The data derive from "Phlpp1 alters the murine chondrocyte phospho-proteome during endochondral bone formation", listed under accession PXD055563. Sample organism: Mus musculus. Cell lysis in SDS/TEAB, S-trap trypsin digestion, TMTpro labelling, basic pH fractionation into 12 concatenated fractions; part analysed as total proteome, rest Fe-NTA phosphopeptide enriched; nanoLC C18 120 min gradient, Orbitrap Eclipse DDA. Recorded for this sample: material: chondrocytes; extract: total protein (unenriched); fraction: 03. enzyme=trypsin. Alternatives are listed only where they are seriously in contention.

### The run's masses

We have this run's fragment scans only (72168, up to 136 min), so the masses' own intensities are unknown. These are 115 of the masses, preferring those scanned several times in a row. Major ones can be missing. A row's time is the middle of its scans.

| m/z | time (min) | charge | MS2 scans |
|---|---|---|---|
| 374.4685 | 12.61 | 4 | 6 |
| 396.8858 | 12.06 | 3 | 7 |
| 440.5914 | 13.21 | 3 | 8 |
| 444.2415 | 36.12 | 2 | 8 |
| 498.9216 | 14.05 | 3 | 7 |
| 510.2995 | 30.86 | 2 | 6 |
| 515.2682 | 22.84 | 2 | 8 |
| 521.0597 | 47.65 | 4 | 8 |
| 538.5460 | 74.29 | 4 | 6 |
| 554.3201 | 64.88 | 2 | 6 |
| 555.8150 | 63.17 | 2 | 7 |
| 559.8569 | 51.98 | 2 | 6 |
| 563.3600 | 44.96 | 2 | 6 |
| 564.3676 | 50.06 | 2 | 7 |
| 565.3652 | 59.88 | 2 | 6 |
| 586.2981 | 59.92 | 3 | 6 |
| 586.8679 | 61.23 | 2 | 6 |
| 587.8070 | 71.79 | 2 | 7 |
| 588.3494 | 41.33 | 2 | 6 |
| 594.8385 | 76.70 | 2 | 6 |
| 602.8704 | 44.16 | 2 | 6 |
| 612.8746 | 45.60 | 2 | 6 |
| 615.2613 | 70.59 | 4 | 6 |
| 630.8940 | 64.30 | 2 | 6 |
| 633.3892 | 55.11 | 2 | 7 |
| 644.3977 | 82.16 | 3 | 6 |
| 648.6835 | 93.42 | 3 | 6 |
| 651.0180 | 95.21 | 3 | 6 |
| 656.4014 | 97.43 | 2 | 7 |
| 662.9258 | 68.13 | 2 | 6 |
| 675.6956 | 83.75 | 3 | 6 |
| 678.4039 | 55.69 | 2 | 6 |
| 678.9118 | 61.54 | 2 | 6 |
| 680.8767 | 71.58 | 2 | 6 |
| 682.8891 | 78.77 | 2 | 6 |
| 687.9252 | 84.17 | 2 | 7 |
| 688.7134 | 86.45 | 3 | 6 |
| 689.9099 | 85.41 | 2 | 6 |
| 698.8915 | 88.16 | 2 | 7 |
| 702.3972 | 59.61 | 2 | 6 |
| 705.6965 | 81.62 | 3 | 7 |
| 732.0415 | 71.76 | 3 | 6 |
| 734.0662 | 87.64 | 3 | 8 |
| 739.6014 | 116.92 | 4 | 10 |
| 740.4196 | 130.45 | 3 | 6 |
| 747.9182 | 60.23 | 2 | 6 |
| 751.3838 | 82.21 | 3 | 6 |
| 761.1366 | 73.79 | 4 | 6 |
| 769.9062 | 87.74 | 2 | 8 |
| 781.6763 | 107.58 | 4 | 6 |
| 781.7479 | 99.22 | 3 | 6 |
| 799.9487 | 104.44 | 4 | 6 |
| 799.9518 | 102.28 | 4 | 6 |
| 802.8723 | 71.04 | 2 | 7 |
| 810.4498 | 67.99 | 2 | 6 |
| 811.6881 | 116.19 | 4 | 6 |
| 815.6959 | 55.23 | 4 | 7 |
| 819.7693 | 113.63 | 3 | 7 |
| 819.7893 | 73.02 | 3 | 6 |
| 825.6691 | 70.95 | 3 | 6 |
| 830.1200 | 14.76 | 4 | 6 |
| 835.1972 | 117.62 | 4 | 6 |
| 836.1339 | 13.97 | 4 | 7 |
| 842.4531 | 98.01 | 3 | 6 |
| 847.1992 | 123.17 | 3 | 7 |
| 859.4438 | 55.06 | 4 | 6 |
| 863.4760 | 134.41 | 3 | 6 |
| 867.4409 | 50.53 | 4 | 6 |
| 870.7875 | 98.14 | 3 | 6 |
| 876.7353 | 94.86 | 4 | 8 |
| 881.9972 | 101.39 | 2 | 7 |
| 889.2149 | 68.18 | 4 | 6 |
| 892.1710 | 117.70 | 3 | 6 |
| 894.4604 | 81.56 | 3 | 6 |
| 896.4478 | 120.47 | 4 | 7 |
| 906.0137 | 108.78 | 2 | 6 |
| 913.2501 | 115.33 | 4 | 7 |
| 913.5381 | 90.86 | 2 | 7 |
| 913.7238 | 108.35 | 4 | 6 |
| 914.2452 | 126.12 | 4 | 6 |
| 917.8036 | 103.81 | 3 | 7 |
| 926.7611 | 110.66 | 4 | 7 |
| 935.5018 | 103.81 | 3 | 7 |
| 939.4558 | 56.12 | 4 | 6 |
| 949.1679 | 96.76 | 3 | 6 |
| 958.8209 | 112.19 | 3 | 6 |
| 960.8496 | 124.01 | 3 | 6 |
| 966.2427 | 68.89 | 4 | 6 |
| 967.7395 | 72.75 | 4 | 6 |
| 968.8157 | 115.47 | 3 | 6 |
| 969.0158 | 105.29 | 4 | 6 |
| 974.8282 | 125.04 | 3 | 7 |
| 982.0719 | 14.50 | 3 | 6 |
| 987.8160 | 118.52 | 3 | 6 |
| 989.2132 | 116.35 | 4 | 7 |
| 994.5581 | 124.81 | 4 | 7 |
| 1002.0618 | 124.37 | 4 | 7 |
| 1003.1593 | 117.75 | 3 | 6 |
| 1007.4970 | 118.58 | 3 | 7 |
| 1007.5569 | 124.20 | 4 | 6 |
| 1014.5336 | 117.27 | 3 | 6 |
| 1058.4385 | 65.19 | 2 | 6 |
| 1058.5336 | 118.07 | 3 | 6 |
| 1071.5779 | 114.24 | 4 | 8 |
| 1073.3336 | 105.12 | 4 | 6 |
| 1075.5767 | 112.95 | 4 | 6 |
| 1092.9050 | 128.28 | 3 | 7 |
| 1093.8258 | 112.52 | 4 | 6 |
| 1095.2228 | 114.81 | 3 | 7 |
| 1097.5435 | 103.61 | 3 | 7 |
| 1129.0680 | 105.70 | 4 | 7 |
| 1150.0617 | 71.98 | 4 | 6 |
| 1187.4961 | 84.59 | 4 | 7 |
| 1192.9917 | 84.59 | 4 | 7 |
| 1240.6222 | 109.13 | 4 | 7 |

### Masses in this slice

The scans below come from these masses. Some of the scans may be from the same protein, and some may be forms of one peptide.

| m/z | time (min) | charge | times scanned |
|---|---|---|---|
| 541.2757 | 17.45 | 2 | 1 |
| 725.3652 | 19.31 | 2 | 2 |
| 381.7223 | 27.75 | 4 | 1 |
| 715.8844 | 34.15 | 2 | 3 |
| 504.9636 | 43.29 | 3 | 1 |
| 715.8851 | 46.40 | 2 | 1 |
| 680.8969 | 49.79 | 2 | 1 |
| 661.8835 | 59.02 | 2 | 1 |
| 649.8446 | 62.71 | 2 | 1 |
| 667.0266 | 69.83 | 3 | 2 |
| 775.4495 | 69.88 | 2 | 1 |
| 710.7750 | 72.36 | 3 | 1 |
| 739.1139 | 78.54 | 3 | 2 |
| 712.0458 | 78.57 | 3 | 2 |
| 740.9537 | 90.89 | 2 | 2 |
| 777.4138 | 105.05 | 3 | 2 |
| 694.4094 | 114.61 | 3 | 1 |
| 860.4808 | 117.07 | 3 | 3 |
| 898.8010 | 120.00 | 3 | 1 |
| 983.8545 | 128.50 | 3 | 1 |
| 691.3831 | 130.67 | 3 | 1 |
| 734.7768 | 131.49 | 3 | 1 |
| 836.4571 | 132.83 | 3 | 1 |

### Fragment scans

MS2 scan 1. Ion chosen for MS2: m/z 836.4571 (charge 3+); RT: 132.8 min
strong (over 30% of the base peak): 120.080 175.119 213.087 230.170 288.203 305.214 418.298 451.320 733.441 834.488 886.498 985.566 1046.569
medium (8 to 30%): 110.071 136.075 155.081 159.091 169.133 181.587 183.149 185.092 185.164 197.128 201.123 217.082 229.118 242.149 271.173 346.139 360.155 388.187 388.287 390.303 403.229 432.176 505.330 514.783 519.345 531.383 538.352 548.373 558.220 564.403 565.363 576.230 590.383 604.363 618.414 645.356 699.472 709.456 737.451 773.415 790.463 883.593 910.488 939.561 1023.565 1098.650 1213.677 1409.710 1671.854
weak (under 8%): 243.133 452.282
Sequence: (+304.21)-ISLDTPDFTDIVLQLEDIR
How sure: high
Alternative assignments: none in contention
From: Low-density lipoprotein receptor-related protein 6 (Lrp6, O88572)
Peaks accounted for:
| m/z | ion |
|---|---|
| 120.080 | imm(F) |
| 175.119 | y1 |
| 185.092 | int. PD-CO |
| 201.123 | int. SL |
| 213.087 | int. PD |
| 217.082 | int. DT |
| 229.118 | int. LD |
| 242.149 | int. LQ |
| 243.133 | int. LE |
| 271.173 | y2-NH3 |
| 288.203 | y2 |
| 305.214 | whole tag |
| 360.155 | int. PDF |
| 390.303 | a1 |
| 403.229 | y3 |
| 418.298 | b1 |
| 505.330 | b2 |
| 576.230 | int. PDFTD |
| 618.414 | b3 |
| 645.356 | y5 |
| 733.441 | b4 |
| 773.415 | y6 |
| 834.488 | b5 |
| 886.498 | y7 |
| 985.566 | y8 |
| 1046.569 | b7 |
| 1098.650 | y9 |
| 1213.677 | y10 |
| 1409.710 | b10 |

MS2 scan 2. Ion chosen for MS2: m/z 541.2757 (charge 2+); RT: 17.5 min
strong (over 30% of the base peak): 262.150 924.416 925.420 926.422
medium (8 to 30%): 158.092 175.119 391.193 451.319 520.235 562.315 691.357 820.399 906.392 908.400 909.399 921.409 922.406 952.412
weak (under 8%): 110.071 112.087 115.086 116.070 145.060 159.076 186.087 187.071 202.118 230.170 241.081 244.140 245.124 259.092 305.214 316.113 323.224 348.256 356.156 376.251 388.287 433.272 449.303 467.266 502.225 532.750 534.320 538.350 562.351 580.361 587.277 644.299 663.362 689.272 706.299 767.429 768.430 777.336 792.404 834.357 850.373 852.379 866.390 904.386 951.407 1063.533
Sequence: (+304.21)-AGEEESR
How sure: high
Alternative assignments: none in contention
From: Mitogen-activated protein kinase kinase kinase 20 (Map3k20, Q9ESL4) (or a close relative)
Peaks accounted for:
| m/z | ion |
|---|---|
| 112.087 | imm(R-NH3) |
| 158.092 | y1-NH3 |
| 175.119 | y1 |
| 244.140 | y2-H2O |
| 245.124 | y2-NH3 |
| 262.150 | y2 |
| 305.214 | whole tag |
| 316.113 | int. GEE |
| 348.256 | a1 |
| 376.251 | b1 |
| 391.193 | y3 |
| 433.272 | b2 |
| 502.225 | y4-H2O |
| 520.235 | y4 |
| 534.320 | a3 |
| 562.315 | b3 |
| 663.362 | a4 |
| 689.272 | y6-NH3 |
| 691.357 | b4 |
| 706.299 | y6 |
| 792.404 | a5 |
| 820.399 | b5 |

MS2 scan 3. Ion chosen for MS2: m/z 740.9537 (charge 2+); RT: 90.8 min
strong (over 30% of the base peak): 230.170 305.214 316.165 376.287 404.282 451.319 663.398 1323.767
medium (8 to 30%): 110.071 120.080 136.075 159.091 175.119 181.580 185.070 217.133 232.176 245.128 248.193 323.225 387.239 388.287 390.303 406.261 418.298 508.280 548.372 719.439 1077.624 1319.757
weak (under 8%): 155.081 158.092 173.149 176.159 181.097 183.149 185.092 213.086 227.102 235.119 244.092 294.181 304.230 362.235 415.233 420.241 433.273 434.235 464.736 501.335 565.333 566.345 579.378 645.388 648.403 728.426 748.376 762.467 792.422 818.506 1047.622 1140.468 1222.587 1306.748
Sequence: (+304.21)-VPFAVPDK(+304.21)
How sure: high
Alternative assignments: none in contention
From: Signal transducer and activator of transcription 5A (Stat5a, P42230) (or a close relative)
Peaks accounted for:
| m/z | ion |
|---|---|
| 120.080 | imm(F) |
| 305.214 | whole tag |
| 316.165 | int. PFA |
| 376.287 | a1 |
| 404.282 | b1 |
| 415.233 | int. PFAV |
| 451.319 | y1 |
| 501.335 | b2 |
| 566.345 | y2 |
| 645.388 | y3-H2O |
| 648.403 | b3 |
| 663.398 | y3 |
| 719.439 | b4 |
| 762.467 | y4 |
| 818.506 | b5 |
| 1077.624 | y7 |

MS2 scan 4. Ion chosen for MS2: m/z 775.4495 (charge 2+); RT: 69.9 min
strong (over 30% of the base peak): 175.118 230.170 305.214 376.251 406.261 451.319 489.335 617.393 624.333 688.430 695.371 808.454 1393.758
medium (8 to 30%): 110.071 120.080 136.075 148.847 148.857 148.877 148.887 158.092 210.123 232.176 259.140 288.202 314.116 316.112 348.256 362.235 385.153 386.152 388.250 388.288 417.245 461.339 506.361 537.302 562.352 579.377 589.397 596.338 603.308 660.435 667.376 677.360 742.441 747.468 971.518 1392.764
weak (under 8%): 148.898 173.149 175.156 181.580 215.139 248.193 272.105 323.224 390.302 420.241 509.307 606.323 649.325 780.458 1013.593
Sequence: (+304.21)-TMSAIYQK(+304.21)
How sure: high
Alternative assignments: none in contention
From: Striatin-interacting protein 1 (Strip1, Q8C079) (or a close relative)
Peaks accounted for:
| m/z | ion |
|---|---|
| 136.075 | imm(Y) |
| 305.214 | whole tag |
| 406.261 | b1 |
| 451.319 | y1 |
| 509.307 | a2 |
| 537.302 | b2 |
| 562.352 | y2-NH3 |
| 579.377 | y2 |
| 596.338 | a3 |
| 606.323 | b3-H2O |
| 624.333 | b3 |
| 667.376 | a4 |
| 677.360 | b4-H2O |
| 695.371 | b4 |
| 742.441 | y3 |
| 780.458 | a5 |
| 808.454 | b5 |
| 971.518 | b6 |
| 1013.593 | y6 |

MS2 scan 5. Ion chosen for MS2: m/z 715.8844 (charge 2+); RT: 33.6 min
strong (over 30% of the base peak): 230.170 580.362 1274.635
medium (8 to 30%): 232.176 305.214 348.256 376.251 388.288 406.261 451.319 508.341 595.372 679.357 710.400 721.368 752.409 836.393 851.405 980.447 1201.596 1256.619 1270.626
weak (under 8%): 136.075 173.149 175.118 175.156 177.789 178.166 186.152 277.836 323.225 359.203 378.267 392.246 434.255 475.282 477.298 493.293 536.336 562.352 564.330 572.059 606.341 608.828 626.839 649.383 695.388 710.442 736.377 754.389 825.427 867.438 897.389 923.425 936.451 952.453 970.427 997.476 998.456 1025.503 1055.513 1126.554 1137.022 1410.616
Sequence: (+304.21)-ATEDDSGK(+304.21)
How sure: high
Alternative assignments: none in contention
From: Trans-Golgi network integral membrane protein 1 (Tgoln1, Q62313) (or a close relative)
Peaks accounted for:
| m/z | ion |
|---|---|
| 305.214 | whole tag |
| 348.256 | a1 |
| 376.251 | b1 |
| 451.319 | y1 |
| 477.298 | b2 |
| 508.341 | y2 |
| 595.372 | y3 |
| 606.341 | b3 |
| 710.400 | y4 |
| 721.368 | b4 |
| 825.427 | y5 |
| 836.393 | b5 |
| 923.425 | b6 |
| 936.451 | y6-H2O |
| 952.453 | a7 |
| 980.447 | b7 |
| 1055.513 | y7 |

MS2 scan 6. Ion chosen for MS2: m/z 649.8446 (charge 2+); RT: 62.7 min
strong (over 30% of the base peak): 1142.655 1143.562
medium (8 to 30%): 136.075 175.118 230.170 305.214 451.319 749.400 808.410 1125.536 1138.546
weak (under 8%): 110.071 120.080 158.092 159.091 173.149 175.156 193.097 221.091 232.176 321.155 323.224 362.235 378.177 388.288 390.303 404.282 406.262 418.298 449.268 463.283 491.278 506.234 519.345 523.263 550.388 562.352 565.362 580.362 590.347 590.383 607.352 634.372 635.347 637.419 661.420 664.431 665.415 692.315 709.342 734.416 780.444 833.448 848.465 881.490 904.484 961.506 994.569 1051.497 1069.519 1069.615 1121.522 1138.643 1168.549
Sequence: (+304.21)-GEVWGAGYR
How sure: high
Alternative assignments: none in contention
From: Thyroid receptor-interacting protein 6 (Trip6, Q9Z1Y4)
Peaks accounted for:
| m/z | ion |
|---|---|
| 136.075 | imm(Y) |
| 158.092 | y1-NH3 |
| 159.091 | imm(W) |
| 175.118 | y1 |
| 305.214 | whole tag |
| 321.155 | y2-NH3 |
| 362.235 | b1 |
| 378.177 | y3-NH3 |
| 463.283 | a2 |
| 491.278 | b2 |
| 506.234 | y5-NH3 |
| 523.263 | y5 |
| 562.352 | a3 |
| 590.347 | b3 |
| 692.315 | y6-NH3 |
| 709.342 | y6 |
| 808.410 | y7 |
| 833.448 | b5 |
| 904.484 | b6 |
| 961.506 | b7 |

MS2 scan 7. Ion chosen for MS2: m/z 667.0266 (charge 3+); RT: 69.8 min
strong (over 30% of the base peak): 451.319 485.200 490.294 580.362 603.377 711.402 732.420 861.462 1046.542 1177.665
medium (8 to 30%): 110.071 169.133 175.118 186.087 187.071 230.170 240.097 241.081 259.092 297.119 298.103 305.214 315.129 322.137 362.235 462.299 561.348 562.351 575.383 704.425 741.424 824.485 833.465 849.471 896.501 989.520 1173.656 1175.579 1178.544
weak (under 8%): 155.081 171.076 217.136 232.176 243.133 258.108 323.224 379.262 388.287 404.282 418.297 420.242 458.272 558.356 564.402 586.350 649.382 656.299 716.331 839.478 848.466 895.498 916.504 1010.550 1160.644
Sequence: (+304.21)-GQIEEQGELMEK(+304.21)
How sure: high
Alternative assignments: none in contention
From: Pre-mRNA-processing factor 6 (Prpf6, Q91YR7)
Peaks accounted for:
| m/z | ion |
|---|---|
| 186.087 | int. QG |
| 187.071 | int. GE |
| 240.097 | int. EQ-H2O |
| 241.081 | int. EE-H2O |
| 243.133 | int. IE |
| 258.108 | int. EQ |
| 259.092 | int. EE |
| 297.119 | int. EQG-H2O |
| 305.214 | whole tag |
| 315.129 | int. EQG |
| 362.235 | b1 |
| 451.319 | y1 |
| 462.299 | a2 |
| 490.294 | b2 |
| 562.351 | y2-H2O |
| 575.383 | a3 |
| 580.362 | y2 |
| 586.350 | b3-NH3 |
| 603.377 | b3 |
| 704.425 | a4 |
| 711.402 | y3 |
| 732.420 | b4 |
| 824.485 | y4 |
| 833.465 | a5 |
| 861.462 | b5 |
| 989.520 | b6 |
| 1010.550 | y6 |
| 1046.542 | b7 |
| 1175.579 | b8 |

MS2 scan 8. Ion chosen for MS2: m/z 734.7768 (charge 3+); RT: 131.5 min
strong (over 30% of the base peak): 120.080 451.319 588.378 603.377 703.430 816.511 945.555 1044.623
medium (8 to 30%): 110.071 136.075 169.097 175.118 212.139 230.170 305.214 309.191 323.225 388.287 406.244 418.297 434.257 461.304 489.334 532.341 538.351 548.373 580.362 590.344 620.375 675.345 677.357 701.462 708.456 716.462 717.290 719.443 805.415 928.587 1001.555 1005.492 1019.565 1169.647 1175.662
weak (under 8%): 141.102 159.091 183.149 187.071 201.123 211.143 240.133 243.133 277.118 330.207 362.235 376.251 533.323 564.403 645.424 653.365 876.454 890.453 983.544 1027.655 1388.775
Sequence: (+304.21)-EVGLLEVMVNLLHK(+304.21)
How sure: high
Alternative assignments: none in contention
From: WD repeat and FYVE domain-containing protein 3 (Wdfy3, Q6VNB8)
Peaks accounted for:
| m/z | ion |
|---|---|
| 110.071 | imm(H) |
| 243.133 | int. LE |
| 305.214 | whole tag |
| 434.257 | b1 |
| 451.319 | y1 |
| 533.323 | b2 |
| 588.378 | y2 |
| 590.344 | b3 |
| 701.462 | y3 |
| 703.430 | b4 |
| 816.511 | b5 |
| 928.587 | y5 |
| 945.555 | b6 |
| 1027.655 | y6 |
| 1044.623 | b7 |
| 1175.662 | b8 |
| 1388.775 | b10 |

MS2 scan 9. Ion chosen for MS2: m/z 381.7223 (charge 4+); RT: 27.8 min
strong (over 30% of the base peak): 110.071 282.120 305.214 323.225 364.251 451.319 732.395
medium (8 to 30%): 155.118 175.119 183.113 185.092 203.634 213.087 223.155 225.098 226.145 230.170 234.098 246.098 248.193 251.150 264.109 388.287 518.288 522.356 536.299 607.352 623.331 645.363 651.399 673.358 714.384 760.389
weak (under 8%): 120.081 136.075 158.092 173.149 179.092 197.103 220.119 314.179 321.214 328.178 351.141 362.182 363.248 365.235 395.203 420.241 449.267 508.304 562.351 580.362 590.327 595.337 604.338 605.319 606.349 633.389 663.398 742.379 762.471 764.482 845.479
Sequence: (+304.21)-SSGSHLEAK(+304.21)
How sure: high
Alternative assignments: none in contention
From: Voltage-gated monoatomic cation channel TMEM109 (Tmem109, Q3UBX0)
Peaks accounted for:
| m/z | ion |
|---|---|
| 110.071 | imm(H) |
| 264.109 | int. GSH-H2O |
| 282.120 | int. GSH |
| 305.214 | whole tag |
| 364.251 | a1 |
| 395.203 | int. GSHL |
| 451.319 | y1 |
| 508.304 | a3 |
| 518.288 | b3-H2O |
| 522.356 | y2 |
| 536.299 | b3 |
| 595.337 | a4 |
| 605.319 | b4-H2O |
| 623.331 | b4 |
| 633.389 | y3-H2O |
| 651.399 | y3 |
| 732.395 | a5 |
| 742.379 | b5-H2O |
| 760.389 | b5 |
| 764.482 | y4 |

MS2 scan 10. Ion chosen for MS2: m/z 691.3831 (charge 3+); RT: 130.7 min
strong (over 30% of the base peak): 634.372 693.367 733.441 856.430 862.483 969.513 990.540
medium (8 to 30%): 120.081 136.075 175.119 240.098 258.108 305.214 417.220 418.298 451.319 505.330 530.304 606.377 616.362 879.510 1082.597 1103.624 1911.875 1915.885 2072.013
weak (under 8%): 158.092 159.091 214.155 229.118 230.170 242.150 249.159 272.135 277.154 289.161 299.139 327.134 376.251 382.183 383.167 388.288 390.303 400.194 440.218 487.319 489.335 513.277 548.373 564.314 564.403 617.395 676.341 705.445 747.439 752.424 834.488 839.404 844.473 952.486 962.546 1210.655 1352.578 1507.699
Sequence: (+304.21)-LSEVEQLLYYLQNR
How sure: high
Alternative assignments: none in contention
From: Kinesin-associated protein 3 (Kifap3, P70188)
Peaks accounted for:
| m/z | ion |
|---|---|
| 136.075 | imm(Y) |
| 158.092 | y1-NH3 |
| 175.119 | y1 |
| 214.155 | int. QL-CO |
| 229.118 | int. EV |
| 240.098 | int. EQ-H2O |
| 242.150 | int. QL |
| 249.159 | int. LY-CO |
| 258.108 | int. EQ |
| 272.135 | y2-NH3 |
| 277.154 | int. LY |
| 289.161 | y2 |
| 299.139 | int. YY-CO |
| 305.214 | whole tag |
| 327.134 | int. YY |
| 390.303 | a1 |
| 400.194 | y3-NH3 |
| 417.220 | y3 |
| 418.298 | b1 |
| 440.218 | int. LYY |
| 487.319 | b2-H2O |
| 505.330 | b2 |
| 513.277 | y4-NH3 |
| 530.304 | y4 |
| 606.377 | a3 |
| 616.362 | b3-H2O |
| 634.372 | b3 |
| 676.341 | y5-NH3 |
| 693.367 | y5 |
| 705.445 | a4 |
| 733.441 | b4 |
| 834.488 | a5 |
| 839.404 | y6-NH3 |
| 844.473 | b5-H2O |
| 856.430 | y6 |
| 862.483 | b5 |
| 952.486 | y7-NH3 |
| 962.546 | a6 |
| 969.513 | y7 |
| 990.540 | b6 |
| 1082.597 | y8 |
| 1103.624 | b7 |
| 1210.655 | y9 |

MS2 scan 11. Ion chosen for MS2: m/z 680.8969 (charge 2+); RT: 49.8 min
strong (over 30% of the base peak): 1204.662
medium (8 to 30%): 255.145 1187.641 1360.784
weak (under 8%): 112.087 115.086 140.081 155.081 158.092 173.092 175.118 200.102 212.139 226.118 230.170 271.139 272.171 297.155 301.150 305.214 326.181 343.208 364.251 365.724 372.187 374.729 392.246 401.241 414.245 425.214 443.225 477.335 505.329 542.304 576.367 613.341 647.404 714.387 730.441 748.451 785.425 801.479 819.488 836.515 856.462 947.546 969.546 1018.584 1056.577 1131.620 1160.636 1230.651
Sequence: (+304.21)-SLAATAQAAPR
How sure: high
Alternative assignments: none in contention
From: KH domain-containing RNA-binding protein QKI (Qki, Q9QYS9)
Peaks accounted for:
| m/z | ion |
|---|---|
| 112.087 | imm(R-NH3) |
| 158.092 | y1-NH3 |
| 175.118 | y1 |
| 255.145 | y2-NH3 |
| 271.139 | int. AQA |
| 272.171 | y2 |
| 301.150 | int. TAQ |
| 305.214 | whole tag |
| 326.181 | y3-NH3 |
| 343.208 | y3 |
| 364.251 | a1 |
| 372.187 | int. ATAQ |
| 392.246 | b1 |
| 414.245 | y4 |
| 477.335 | a2 |
| 505.329 | b2 |
| 542.304 | y5 |
| 576.367 | b3 |
| 613.341 | y6 |
| 647.404 | b4 |
| 714.387 | y7 |
| 730.441 | b5-H2O |
| 748.451 | b5 |
| 785.425 | y8 |
| 801.479 | b6-H2O |
| 819.488 | b6 |
| 856.462 | y9 |
| 947.546 | b7 |
| 969.546 | y10 |
| 1018.584 | b8 |
| 1360.784 | precursor |

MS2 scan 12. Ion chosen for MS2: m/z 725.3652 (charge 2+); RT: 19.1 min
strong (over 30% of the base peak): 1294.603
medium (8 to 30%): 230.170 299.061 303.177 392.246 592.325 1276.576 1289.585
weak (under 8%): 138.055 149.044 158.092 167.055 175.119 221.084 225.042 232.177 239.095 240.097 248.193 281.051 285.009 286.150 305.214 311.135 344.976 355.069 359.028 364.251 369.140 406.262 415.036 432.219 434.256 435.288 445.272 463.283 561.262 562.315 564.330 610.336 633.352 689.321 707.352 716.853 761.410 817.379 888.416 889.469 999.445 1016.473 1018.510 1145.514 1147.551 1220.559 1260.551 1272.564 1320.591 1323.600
Sequence: (+304.21)-EQAQQEEQR
How sure: high
Alternative assignments: none in contention
From: Transcription factor EB (Tfeb, Q9R210)
Peaks accounted for:
| m/z | ion |
|---|---|
| 158.092 | y1-NH3 |
| 175.119 | y1 |
| 286.150 | y2-NH3 |
| 303.177 | y2 |
| 305.214 | whole tag |
| 406.262 | a1 |
| 432.219 | y3 |
| 434.256 | b1 |
| 561.262 | y4 |
| 562.315 | b2 |
| 633.352 | b3 |
| 689.321 | y5 |
| 716.853 | precursor-NH3++ |
| 761.410 | b4 |
| 817.379 | y6 |
| 888.416 | y7 |
| 889.469 | b5 |
| 999.445 | y8-NH3 |
| 1016.473 | y8 |
| 1018.510 | b6 |
| 1147.551 | b7 |

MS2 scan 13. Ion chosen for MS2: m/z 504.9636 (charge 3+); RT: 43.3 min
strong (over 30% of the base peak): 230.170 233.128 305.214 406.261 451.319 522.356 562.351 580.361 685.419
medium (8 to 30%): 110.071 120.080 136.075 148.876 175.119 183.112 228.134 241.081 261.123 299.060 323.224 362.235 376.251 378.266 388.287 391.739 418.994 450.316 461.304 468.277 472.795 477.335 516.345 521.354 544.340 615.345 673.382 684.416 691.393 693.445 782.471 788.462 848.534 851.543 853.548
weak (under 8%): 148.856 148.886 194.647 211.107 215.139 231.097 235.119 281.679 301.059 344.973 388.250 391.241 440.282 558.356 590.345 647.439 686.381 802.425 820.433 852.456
Sequence: EK(+304.21)EEIEK(+304.21)
How sure: low
Alternative assignments: EK(+304.21)EELEK(+304.21), low
Leucine and isoleucine cannot be told apart here.
From: Pre-mRNA-processing factor 6 (Prpf6, Q91YR7) (or a close relative)
Fragments explained for the first candidate:
| m/z | ion |
|---|---|
| 281.679 | b2++ |
| 305.214 | whole tag |
| 451.319 | y1 |
| 544.340 | b2-H2O |
| 562.351 | b2 |
| 580.361 | y2 |
| 673.382 | b3-H2O |
| 691.393 | b3 |
| 693.445 | y3 |
| 802.425 | b4-H2O |
| 820.433 | b4 |

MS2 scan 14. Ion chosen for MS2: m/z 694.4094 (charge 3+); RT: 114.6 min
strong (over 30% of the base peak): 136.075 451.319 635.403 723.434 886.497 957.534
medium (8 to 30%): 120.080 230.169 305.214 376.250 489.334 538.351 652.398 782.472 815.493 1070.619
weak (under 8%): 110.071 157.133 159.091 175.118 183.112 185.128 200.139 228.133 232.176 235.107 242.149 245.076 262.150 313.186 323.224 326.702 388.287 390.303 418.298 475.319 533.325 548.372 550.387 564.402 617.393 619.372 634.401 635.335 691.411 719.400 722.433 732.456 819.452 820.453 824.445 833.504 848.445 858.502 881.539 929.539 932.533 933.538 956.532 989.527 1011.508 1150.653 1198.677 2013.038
Sequence: (+304.21)-AIYAYALQVFPSK(+304.21) at M+2
How sure: high
Alternative assignments: none in contention
From: Pre-mRNA-processing factor 6 (Prpf6, Q91YR7)
Peaks accounted for:
| m/z | ion |
|---|---|
| 120.080 | imm(F) |
| 136.075 | imm(Y) |
| 157.133 | int. AL-CO |
| 185.128 | int. AL |
| 200.139 | int. QV-CO |
| 228.133 | int. QV |
| 235.107 | int. YA |
| 242.149 | int. LQ |
| 305.214 | whole tag |
| 313.186 | int. ALQ |
| 376.250 | b1 |
| 451.319 | y1 |
| 489.334 | b2 |
| 538.351 | y2 |
| 617.393 | y3-H2O |
| 635.403 | y3 |
| 652.398 | b3 |
| 723.434 | b4 |
| 782.472 | y4 |
| 858.502 | a5 |
| 881.539 | y5 |
| 886.497 | b5 |
| 929.539 | a6 |
| 957.534 | b6 |
| 1070.619 | b7 |
| 1198.677 | b8 |

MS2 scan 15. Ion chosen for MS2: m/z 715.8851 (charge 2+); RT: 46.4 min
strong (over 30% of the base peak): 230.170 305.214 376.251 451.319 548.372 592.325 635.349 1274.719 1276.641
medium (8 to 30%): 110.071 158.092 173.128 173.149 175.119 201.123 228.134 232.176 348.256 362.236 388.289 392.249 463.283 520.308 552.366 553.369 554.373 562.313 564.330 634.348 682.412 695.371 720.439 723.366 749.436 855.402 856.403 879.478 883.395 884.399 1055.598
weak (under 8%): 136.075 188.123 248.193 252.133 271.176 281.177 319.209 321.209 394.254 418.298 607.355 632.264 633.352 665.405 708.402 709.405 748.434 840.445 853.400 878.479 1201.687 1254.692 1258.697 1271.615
Sequence: (+304.21)-GTEMC(+57.02)PK(+304.21)
How sure: high
Alternative assignments: none in contention
From: Pre-mRNA-processing factor 6 (Prpf6, Q91YR7)
Peaks accounted for:
| m/z | ion |
|---|---|
| 305.214 | whole tag |
| 362.236 | b1 |
| 451.319 | y1 |
| 463.283 | b2 |
| 548.372 | y2 |
| 564.330 | a3 |
| 592.325 | b3 |
| 695.371 | a4 |
| 708.402 | y3 |
| 723.366 | b4 |
| 855.402 | a5 |
| 883.395 | b5 |

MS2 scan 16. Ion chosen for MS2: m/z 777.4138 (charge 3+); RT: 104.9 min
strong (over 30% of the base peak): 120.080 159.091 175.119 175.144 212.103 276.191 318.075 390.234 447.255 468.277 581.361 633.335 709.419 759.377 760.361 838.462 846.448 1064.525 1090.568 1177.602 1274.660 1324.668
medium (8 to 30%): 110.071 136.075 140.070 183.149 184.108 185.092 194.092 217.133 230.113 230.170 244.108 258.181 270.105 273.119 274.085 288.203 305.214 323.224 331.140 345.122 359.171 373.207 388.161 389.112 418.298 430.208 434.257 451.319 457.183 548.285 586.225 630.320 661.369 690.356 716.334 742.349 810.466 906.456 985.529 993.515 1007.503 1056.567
Sequence: (+304.21)-YLQEFAPLGTGGGLYHFR
How sure: high
Alternative assignments: none in contention
From: Mannose-1-phosphate guanylyltransferase regulatory subunit alpha (Gmppa, Q922H4)
Peaks accounted for:
| m/z | ion |
|---|---|
| 110.071 | imm(H) |
| 120.080 | imm(F) |
| 136.075 | imm(Y) |
| 175.119 | y1 |
| 273.119 | int. GTGG |
| 305.214 | whole tag |
| 468.277 | b1 |
| 581.361 | b2 |
| 709.419 | b3 |
| 810.466 | a4 |
| 838.462 | b4 |
| 906.456 | y8 |
| 985.529 | b5 |
| 1007.503 | y9 |
| 1056.567 | b6 |
| 1064.525 | y10 |
| 1177.602 | y11 |
| 1274.660 | y12 |

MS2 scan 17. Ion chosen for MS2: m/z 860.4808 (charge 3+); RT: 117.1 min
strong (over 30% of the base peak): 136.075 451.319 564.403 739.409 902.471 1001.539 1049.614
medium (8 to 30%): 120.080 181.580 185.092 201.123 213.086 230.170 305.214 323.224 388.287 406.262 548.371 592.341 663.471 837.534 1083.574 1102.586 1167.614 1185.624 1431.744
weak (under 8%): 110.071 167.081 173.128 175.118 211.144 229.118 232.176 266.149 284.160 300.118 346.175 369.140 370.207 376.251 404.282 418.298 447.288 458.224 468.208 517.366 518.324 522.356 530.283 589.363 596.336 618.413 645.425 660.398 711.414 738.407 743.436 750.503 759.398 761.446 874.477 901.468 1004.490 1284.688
Sequence: (+304.21)-TWFYVTTVEVPDSSVLK(+304.21)
How sure: high
Alternative assignments: none in contention
From: DENN domain-containing protein 10 (Dennd10, Q9D8N2)
Peaks accounted for:
| m/z | ion |
|---|---|
| 120.080 | imm(F) |
| 136.075 | imm(Y) |
| 173.128 | int. VT-CO |
| 185.092 | int. PD-CO |
| 201.123 | int. VT |
| 213.086 | int. PD |
| 229.118 | int. VE |
| 300.118 | int. PDS |
| 305.214 | whole tag |
| 406.262 | b1 |
| 451.319 | y1 |
| 564.403 | y2 |
| 592.341 | b2 |
| 663.471 | y3 |
| 711.414 | a3 |
| 739.409 | b3 |
| 750.503 | y4 |
| 837.534 | y5 |
| 874.477 | a4 |
| 902.471 | b4 |
| 1001.539 | b5 |
| 1049.614 | y7 |
| 1102.586 | b6 |
| 1185.624 | b7-H2O |
| 1284.688 | b8-H2O |
| 1431.744 | b9 |

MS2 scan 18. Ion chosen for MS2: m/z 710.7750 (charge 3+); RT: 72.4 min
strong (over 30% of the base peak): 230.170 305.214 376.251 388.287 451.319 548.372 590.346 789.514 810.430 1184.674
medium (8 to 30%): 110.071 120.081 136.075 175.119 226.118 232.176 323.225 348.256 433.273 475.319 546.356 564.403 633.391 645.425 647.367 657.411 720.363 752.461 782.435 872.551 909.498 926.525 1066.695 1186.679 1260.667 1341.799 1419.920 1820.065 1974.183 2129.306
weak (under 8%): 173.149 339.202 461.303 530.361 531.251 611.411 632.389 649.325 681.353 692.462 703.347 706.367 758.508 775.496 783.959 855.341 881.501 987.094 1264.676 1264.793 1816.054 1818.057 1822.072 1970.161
Sequence: (+304.21)-AVDGYVK(+304.21)PQIK(+304.21)
How sure: high
Alternative assignments: none in contention
From: Signal transducer and activator of transcription 5A (Stat5a, P42230)
Peaks accounted for:
| m/z | ion |
|---|---|
| 136.075 | imm(Y) |
| 305.214 | whole tag |
| 339.202 | int. PQI |
| 348.256 | a1 |
| 376.251 | b1 |
| 451.319 | y1 |
| 475.319 | b2 |
| 564.403 | y2 |
| 590.346 | b3 |
| 611.411 | y5++ |
| 647.367 | b4 |
| 692.462 | y3 |
| 752.461 | int. GYVK(+304.21) |
| 782.435 | a5 |
| 783.959 | b9++ |
| 789.514 | y4 |
| 810.430 | b5 |
| 881.501 | a6 |
| 909.498 | b6 |
| 1341.799 | b7 |

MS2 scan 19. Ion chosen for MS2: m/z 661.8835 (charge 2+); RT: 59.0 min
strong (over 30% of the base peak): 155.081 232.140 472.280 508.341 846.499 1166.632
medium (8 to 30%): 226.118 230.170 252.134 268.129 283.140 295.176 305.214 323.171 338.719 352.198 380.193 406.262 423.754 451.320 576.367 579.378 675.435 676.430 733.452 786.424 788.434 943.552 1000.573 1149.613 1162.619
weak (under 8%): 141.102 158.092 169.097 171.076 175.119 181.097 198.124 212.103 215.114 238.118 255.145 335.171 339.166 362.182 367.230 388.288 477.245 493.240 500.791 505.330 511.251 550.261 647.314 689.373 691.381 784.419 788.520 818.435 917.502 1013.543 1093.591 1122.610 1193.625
Sequence: (+304.21)-TVAVITSDGR
How sure: high
Alternative assignments: none in contention
From: U6 snRNA-associated Sm-like protein LSm8 (Lsm8, Q6ZWM4)
Peaks accounted for:
| m/z | ion |
|---|---|
| 158.092 | y1-NH3 |
| 175.119 | y1 |
| 215.114 | y2-NH3 |
| 232.140 | y2 |
| 268.129 | y5++ |
| 305.214 | whole tag |
| 406.262 | b1 |
| 505.330 | b2 |
| 576.367 | b3 |
| 675.435 | b4 |
| 788.520 | b5 |
| 818.435 | y8 |
| 917.502 | y9 |

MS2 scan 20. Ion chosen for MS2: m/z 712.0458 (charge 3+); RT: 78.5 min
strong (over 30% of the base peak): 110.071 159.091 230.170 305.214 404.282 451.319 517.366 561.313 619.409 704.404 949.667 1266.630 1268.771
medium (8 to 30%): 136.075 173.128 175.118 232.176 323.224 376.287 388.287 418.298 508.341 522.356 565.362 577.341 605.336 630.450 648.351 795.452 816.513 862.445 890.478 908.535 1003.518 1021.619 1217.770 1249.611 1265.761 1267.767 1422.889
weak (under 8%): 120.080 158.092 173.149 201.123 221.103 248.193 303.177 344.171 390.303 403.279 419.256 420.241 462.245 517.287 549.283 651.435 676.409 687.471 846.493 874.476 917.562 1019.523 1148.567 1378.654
Sequence: (+304.21)-GGWVWEETEHPAK(+304.21)
How sure: high
Alternative assignments: none in contention
From: Pseudouridylate synthase 1 homolog (Pus1, Q9WU56)
Peaks accounted for:
| m/z | ion |
|---|---|
| 110.071 | imm(H) |
| 159.091 | imm(W) |
| 305.214 | whole tag |
| 419.256 | b2 |
| 451.319 | y1 |
| 522.356 | y2 |
| 577.341 | a3 |
| 605.336 | b3 |
| 619.409 | y3 |
| 676.409 | a4 |
| 704.404 | b4 |
| 890.478 | b5 |
| 1019.523 | b6 |
| 1148.567 | b7 |
| 1249.611 | b8 |
| 1378.654 | b9 |
Further peaks fit a co-eluting peptide: (+304.21)-VLLGETGK(+304.21) (2+, m/z 712.95): y2 508.341, b2 517.366, b3 630.450, b4 687.471, y5 795.452, b5 816.513, y6 908.535, b6 917.562, y7 1021.619

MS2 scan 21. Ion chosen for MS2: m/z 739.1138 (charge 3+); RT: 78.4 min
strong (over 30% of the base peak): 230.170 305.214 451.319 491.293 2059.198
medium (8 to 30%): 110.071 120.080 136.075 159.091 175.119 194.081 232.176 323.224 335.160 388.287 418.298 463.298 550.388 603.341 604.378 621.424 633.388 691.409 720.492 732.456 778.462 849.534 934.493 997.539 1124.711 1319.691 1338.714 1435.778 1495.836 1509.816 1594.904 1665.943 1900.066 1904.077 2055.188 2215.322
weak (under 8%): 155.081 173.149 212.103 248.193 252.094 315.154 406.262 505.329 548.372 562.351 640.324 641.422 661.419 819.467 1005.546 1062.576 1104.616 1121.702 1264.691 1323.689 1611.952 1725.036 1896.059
Sequence: (+304.21)-WISQDK(+304.21)EVAVK(+304.21)
How sure: high
Alternative assignments: none in contention
From: Mitogen-activated protein kinase kinase kinase 20 (Map3k20, Q9ESL4)
Peaks accounted for:
| m/z | ion |
|---|---|
| 159.091 | imm(W) |
| 305.214 | whole tag |
| 451.319 | y1 |
| 463.298 | a1 |
| 491.293 | b1 |
| 550.388 | y2 |
| 604.378 | b2 |
| 621.424 | y3 |
| 641.422 | y6++ |
| 661.419 | int. K(+304.21)EV |
| 691.409 | b3 |
| 720.492 | y4 |
| 732.456 | int. K(+304.21)EVA |
| 819.467 | b4 |
| 849.534 | y5 |
| 934.493 | b5 |
| 1495.836 | b7 |
| 1594.904 | b8 |
| 1611.952 | y9 |
| 1665.943 | b9 |
| 1725.036 | y10 |
| 2215.322 | precursor |

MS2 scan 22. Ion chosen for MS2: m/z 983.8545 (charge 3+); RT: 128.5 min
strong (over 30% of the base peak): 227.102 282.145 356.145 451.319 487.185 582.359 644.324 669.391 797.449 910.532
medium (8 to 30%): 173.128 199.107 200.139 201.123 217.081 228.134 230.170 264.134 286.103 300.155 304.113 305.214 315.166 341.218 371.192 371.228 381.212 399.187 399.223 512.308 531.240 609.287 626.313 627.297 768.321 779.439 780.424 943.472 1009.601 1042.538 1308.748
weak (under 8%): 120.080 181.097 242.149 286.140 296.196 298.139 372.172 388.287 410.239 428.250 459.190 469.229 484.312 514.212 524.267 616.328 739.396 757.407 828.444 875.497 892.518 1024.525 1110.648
Sequence: TDSINILADVLPEEMPTTVLQSMK(+304.21)
How sure: high
Alternative assignments: none in contention
From: Striatin-interacting protein 1 (Strip1, Q8C079)
Peaks accounted for:
| m/z | ion |
|---|---|
| 173.128 | int. SI-CO |
| 181.097 | int. PT-H2O |
| 199.107 | int. PT |
| 200.139 | int. IN-CO |
| 201.123 | int. SI |
| 217.081 | b2 |
| 227.102 | int. PE |
| 228.134 | int. IN |
| 242.149 | int. LQ |
| 286.103 | b3-H2O |
| 286.140 | int. ADV |
| 300.155 | int. LAD |
| 304.113 | b3 |
| 305.214 | whole tag |
| 315.166 | int. SIN |
| 341.218 | int. INI |
| 356.145 | int. PEE |
| 399.187 | b4-H2O |
| 399.223 | int. LADV |
| 428.250 | int. SINI |
| 451.319 | y1 |
| 459.190 | int. EMPT |
| 469.229 | int. LPEE |
| 487.185 | int. PEEM |
| 512.308 | int. PTTVL |
| 514.212 | b5-NH3 |
| 531.240 | b5 |
| 582.359 | y2 |
| 616.328 | a6 |
| 626.313 | b6-H2O |
| 627.297 | b6-NH3 |
| 644.324 | b6 |
| 669.391 | y3 |
| 739.396 | b7-H2O |
| 757.407 | b7 |
| 779.439 | y4-H2O |
| 780.424 | y4-NH3 |
| 797.449 | y4 |
| 828.444 | b8 |
| 892.518 | y5-H2O |
| 910.532 | y5 |
| 943.472 | b9 |
| 1009.601 | y6 |
| 1024.525 | b10-H2O |
| 1042.538 | b10 |
| 1110.648 | y7 |
| 1308.748 | y9 |

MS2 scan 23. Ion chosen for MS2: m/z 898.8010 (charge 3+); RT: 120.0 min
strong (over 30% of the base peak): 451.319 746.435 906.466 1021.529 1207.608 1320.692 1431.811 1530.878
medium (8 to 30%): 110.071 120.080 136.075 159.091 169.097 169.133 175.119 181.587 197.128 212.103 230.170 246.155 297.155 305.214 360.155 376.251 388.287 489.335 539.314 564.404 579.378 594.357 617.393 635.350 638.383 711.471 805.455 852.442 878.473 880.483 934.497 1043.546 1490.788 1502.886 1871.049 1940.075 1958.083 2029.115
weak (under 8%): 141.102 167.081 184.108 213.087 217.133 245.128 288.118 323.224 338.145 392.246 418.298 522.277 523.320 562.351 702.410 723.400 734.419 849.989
Sequence: (+304.21)-ALQEC(+57.02)PNSGILWSEAVFLEAR
How sure: high
Alternative assignments: none in contention
From: Pre-mRNA-processing factor 6 (Prpf6, Q91YR7)
Peaks accounted for:
| m/z | ion |
|---|---|
| 120.080 | imm(F) |
| 159.091 | imm(W) |
| 175.119 | y1 |
| 246.155 | y2 |
| 288.118 | int. SEA |
| 305.214 | whole tag |
| 376.251 | b1 |
| 489.335 | b2 |
| 617.393 | b3 |
| 635.350 | y5 |
| 734.419 | y6 |
| 746.435 | b4 |
| 805.455 | y7 |
| 878.473 | a5 |
| 906.466 | b5 |
| 934.497 | y8 |
| 1021.529 | y9 |
| 1207.608 | y10 |
| 1320.692 | y11 |
| 1490.788 | y13 |

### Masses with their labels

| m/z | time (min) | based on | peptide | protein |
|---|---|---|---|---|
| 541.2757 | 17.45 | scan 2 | (+304.21)-AGEEESR | Map3k20 (or a close relative) |
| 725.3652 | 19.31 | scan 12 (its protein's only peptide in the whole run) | (+304.21)-EQAQQEEQR | Tfeb (rests on one peptide) |
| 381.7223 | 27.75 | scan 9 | (+304.21)-SSGSHLEAK(+304.21) | Tmem109 |
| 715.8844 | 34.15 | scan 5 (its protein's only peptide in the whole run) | (+304.21)-ATEDDSGK(+304.21) | Tgoln1 (or a close relative) (rests on one peptide) |
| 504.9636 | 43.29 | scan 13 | EK(+304.21)EEIEK(+304.21) (I or L uncertain) | Prpf6 (or a close relative) |
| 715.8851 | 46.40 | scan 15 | (+304.21)-GTEMC(+57.02)PK(+304.21) | Prpf6 |
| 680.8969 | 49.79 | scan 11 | (+304.21)-SLAATAQAAPR | Qki |
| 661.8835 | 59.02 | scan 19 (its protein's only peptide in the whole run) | (+304.21)-TVAVITSDGR | Lsm8 (rests on one peptide) |
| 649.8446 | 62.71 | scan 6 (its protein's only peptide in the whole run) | (+304.21)-GEVWGAGYR | Trip6 (rests on one peptide) |
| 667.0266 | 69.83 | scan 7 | (+304.21)-GQIEEQGELMEK(+304.21) | Prpf6 |
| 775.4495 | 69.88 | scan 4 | (+304.21)-TMSAIYQK(+304.21) | Strip1 (or a close relative) |
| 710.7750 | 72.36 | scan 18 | (+304.21)-AVDGYVK(+304.21)PQIK(+304.21) | Stat5a |
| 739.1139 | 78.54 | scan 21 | (+304.21)-WISQDK(+304.21)EVAVK(+304.21) | Map3k20 |
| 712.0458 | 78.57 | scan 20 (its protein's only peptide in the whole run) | (+304.21)-GGWVWEETEHPAK(+304.21) | Pus1 (rests on one peptide) |
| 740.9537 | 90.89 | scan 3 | (+304.21)-VPFAVPDK(+304.21) | Stat5a (or a close relative) |
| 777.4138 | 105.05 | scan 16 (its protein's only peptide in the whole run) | (+304.21)-YLQEFAPLGTGGGLYHFR | Gmppa (rests on one peptide) |
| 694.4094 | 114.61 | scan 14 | (+304.21)-AIYAYALQVFPSK(+304.21) at M+2 | Prpf6 |
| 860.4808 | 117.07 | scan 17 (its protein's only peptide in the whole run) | (+304.21)-TWFYVTTVEVPDSSVLK(+304.21) | Dennd10 (rests on one peptide) |
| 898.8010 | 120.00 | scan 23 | (+304.21)-ALQEC(+57.02)PNSGILWSEAVFLEAR | Prpf6 |
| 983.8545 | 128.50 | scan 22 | TDSINILADVLPEEMPTTVLQSMK(+304.21) | Strip1 |
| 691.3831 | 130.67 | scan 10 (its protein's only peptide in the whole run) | (+304.21)-LSEVEQLLYYLQNR | Kifap3 (rests on one peptide) |
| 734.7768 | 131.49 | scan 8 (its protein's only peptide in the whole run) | (+304.21)-EVGLLEVMVNLLHK(+304.21) | Wdfy3 (rests on one peptide) |
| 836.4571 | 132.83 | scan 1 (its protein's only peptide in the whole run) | (+304.21)-ISLDTPDFTDIVLQLEDIR | Lrp6 (rests on one peptide) |

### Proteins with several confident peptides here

- Scans 2 and 21: 2 peptides of Mitogen-activated protein kinase kinase kinase 20 (Map3k20, Q9ESL4). These scans cover residues 35-45 and 758-764 of its 802 residues. 1 of the peptides could also come from a close relative.
- Scans 3 and 18: 2 peptides of Signal transducer and activator of transcription 5A (Stat5a, P42230). These scans cover residues 494-501 and 690-700 of its 793 residues. 1 of the peptides could also come from a close relative.
- Scans 4 and 22: 2 peptides of Striatin-interacting protein 1 (Strip1, Q8C079). These scans cover residues 539-562 and 735-742 of its 837 residues. 1 of the peptides could also come from a close relative.
- Scans 7, 13, 14, 15 and 23: 5 peptides of Pre-mRNA-processing factor 6 (Prpf6, Q91YR7). These scans cover residues 124-130, 335-341, 561-573, 716-727 and 803-823 of its 941 residues. 1 of the peptides could also come from a close relative.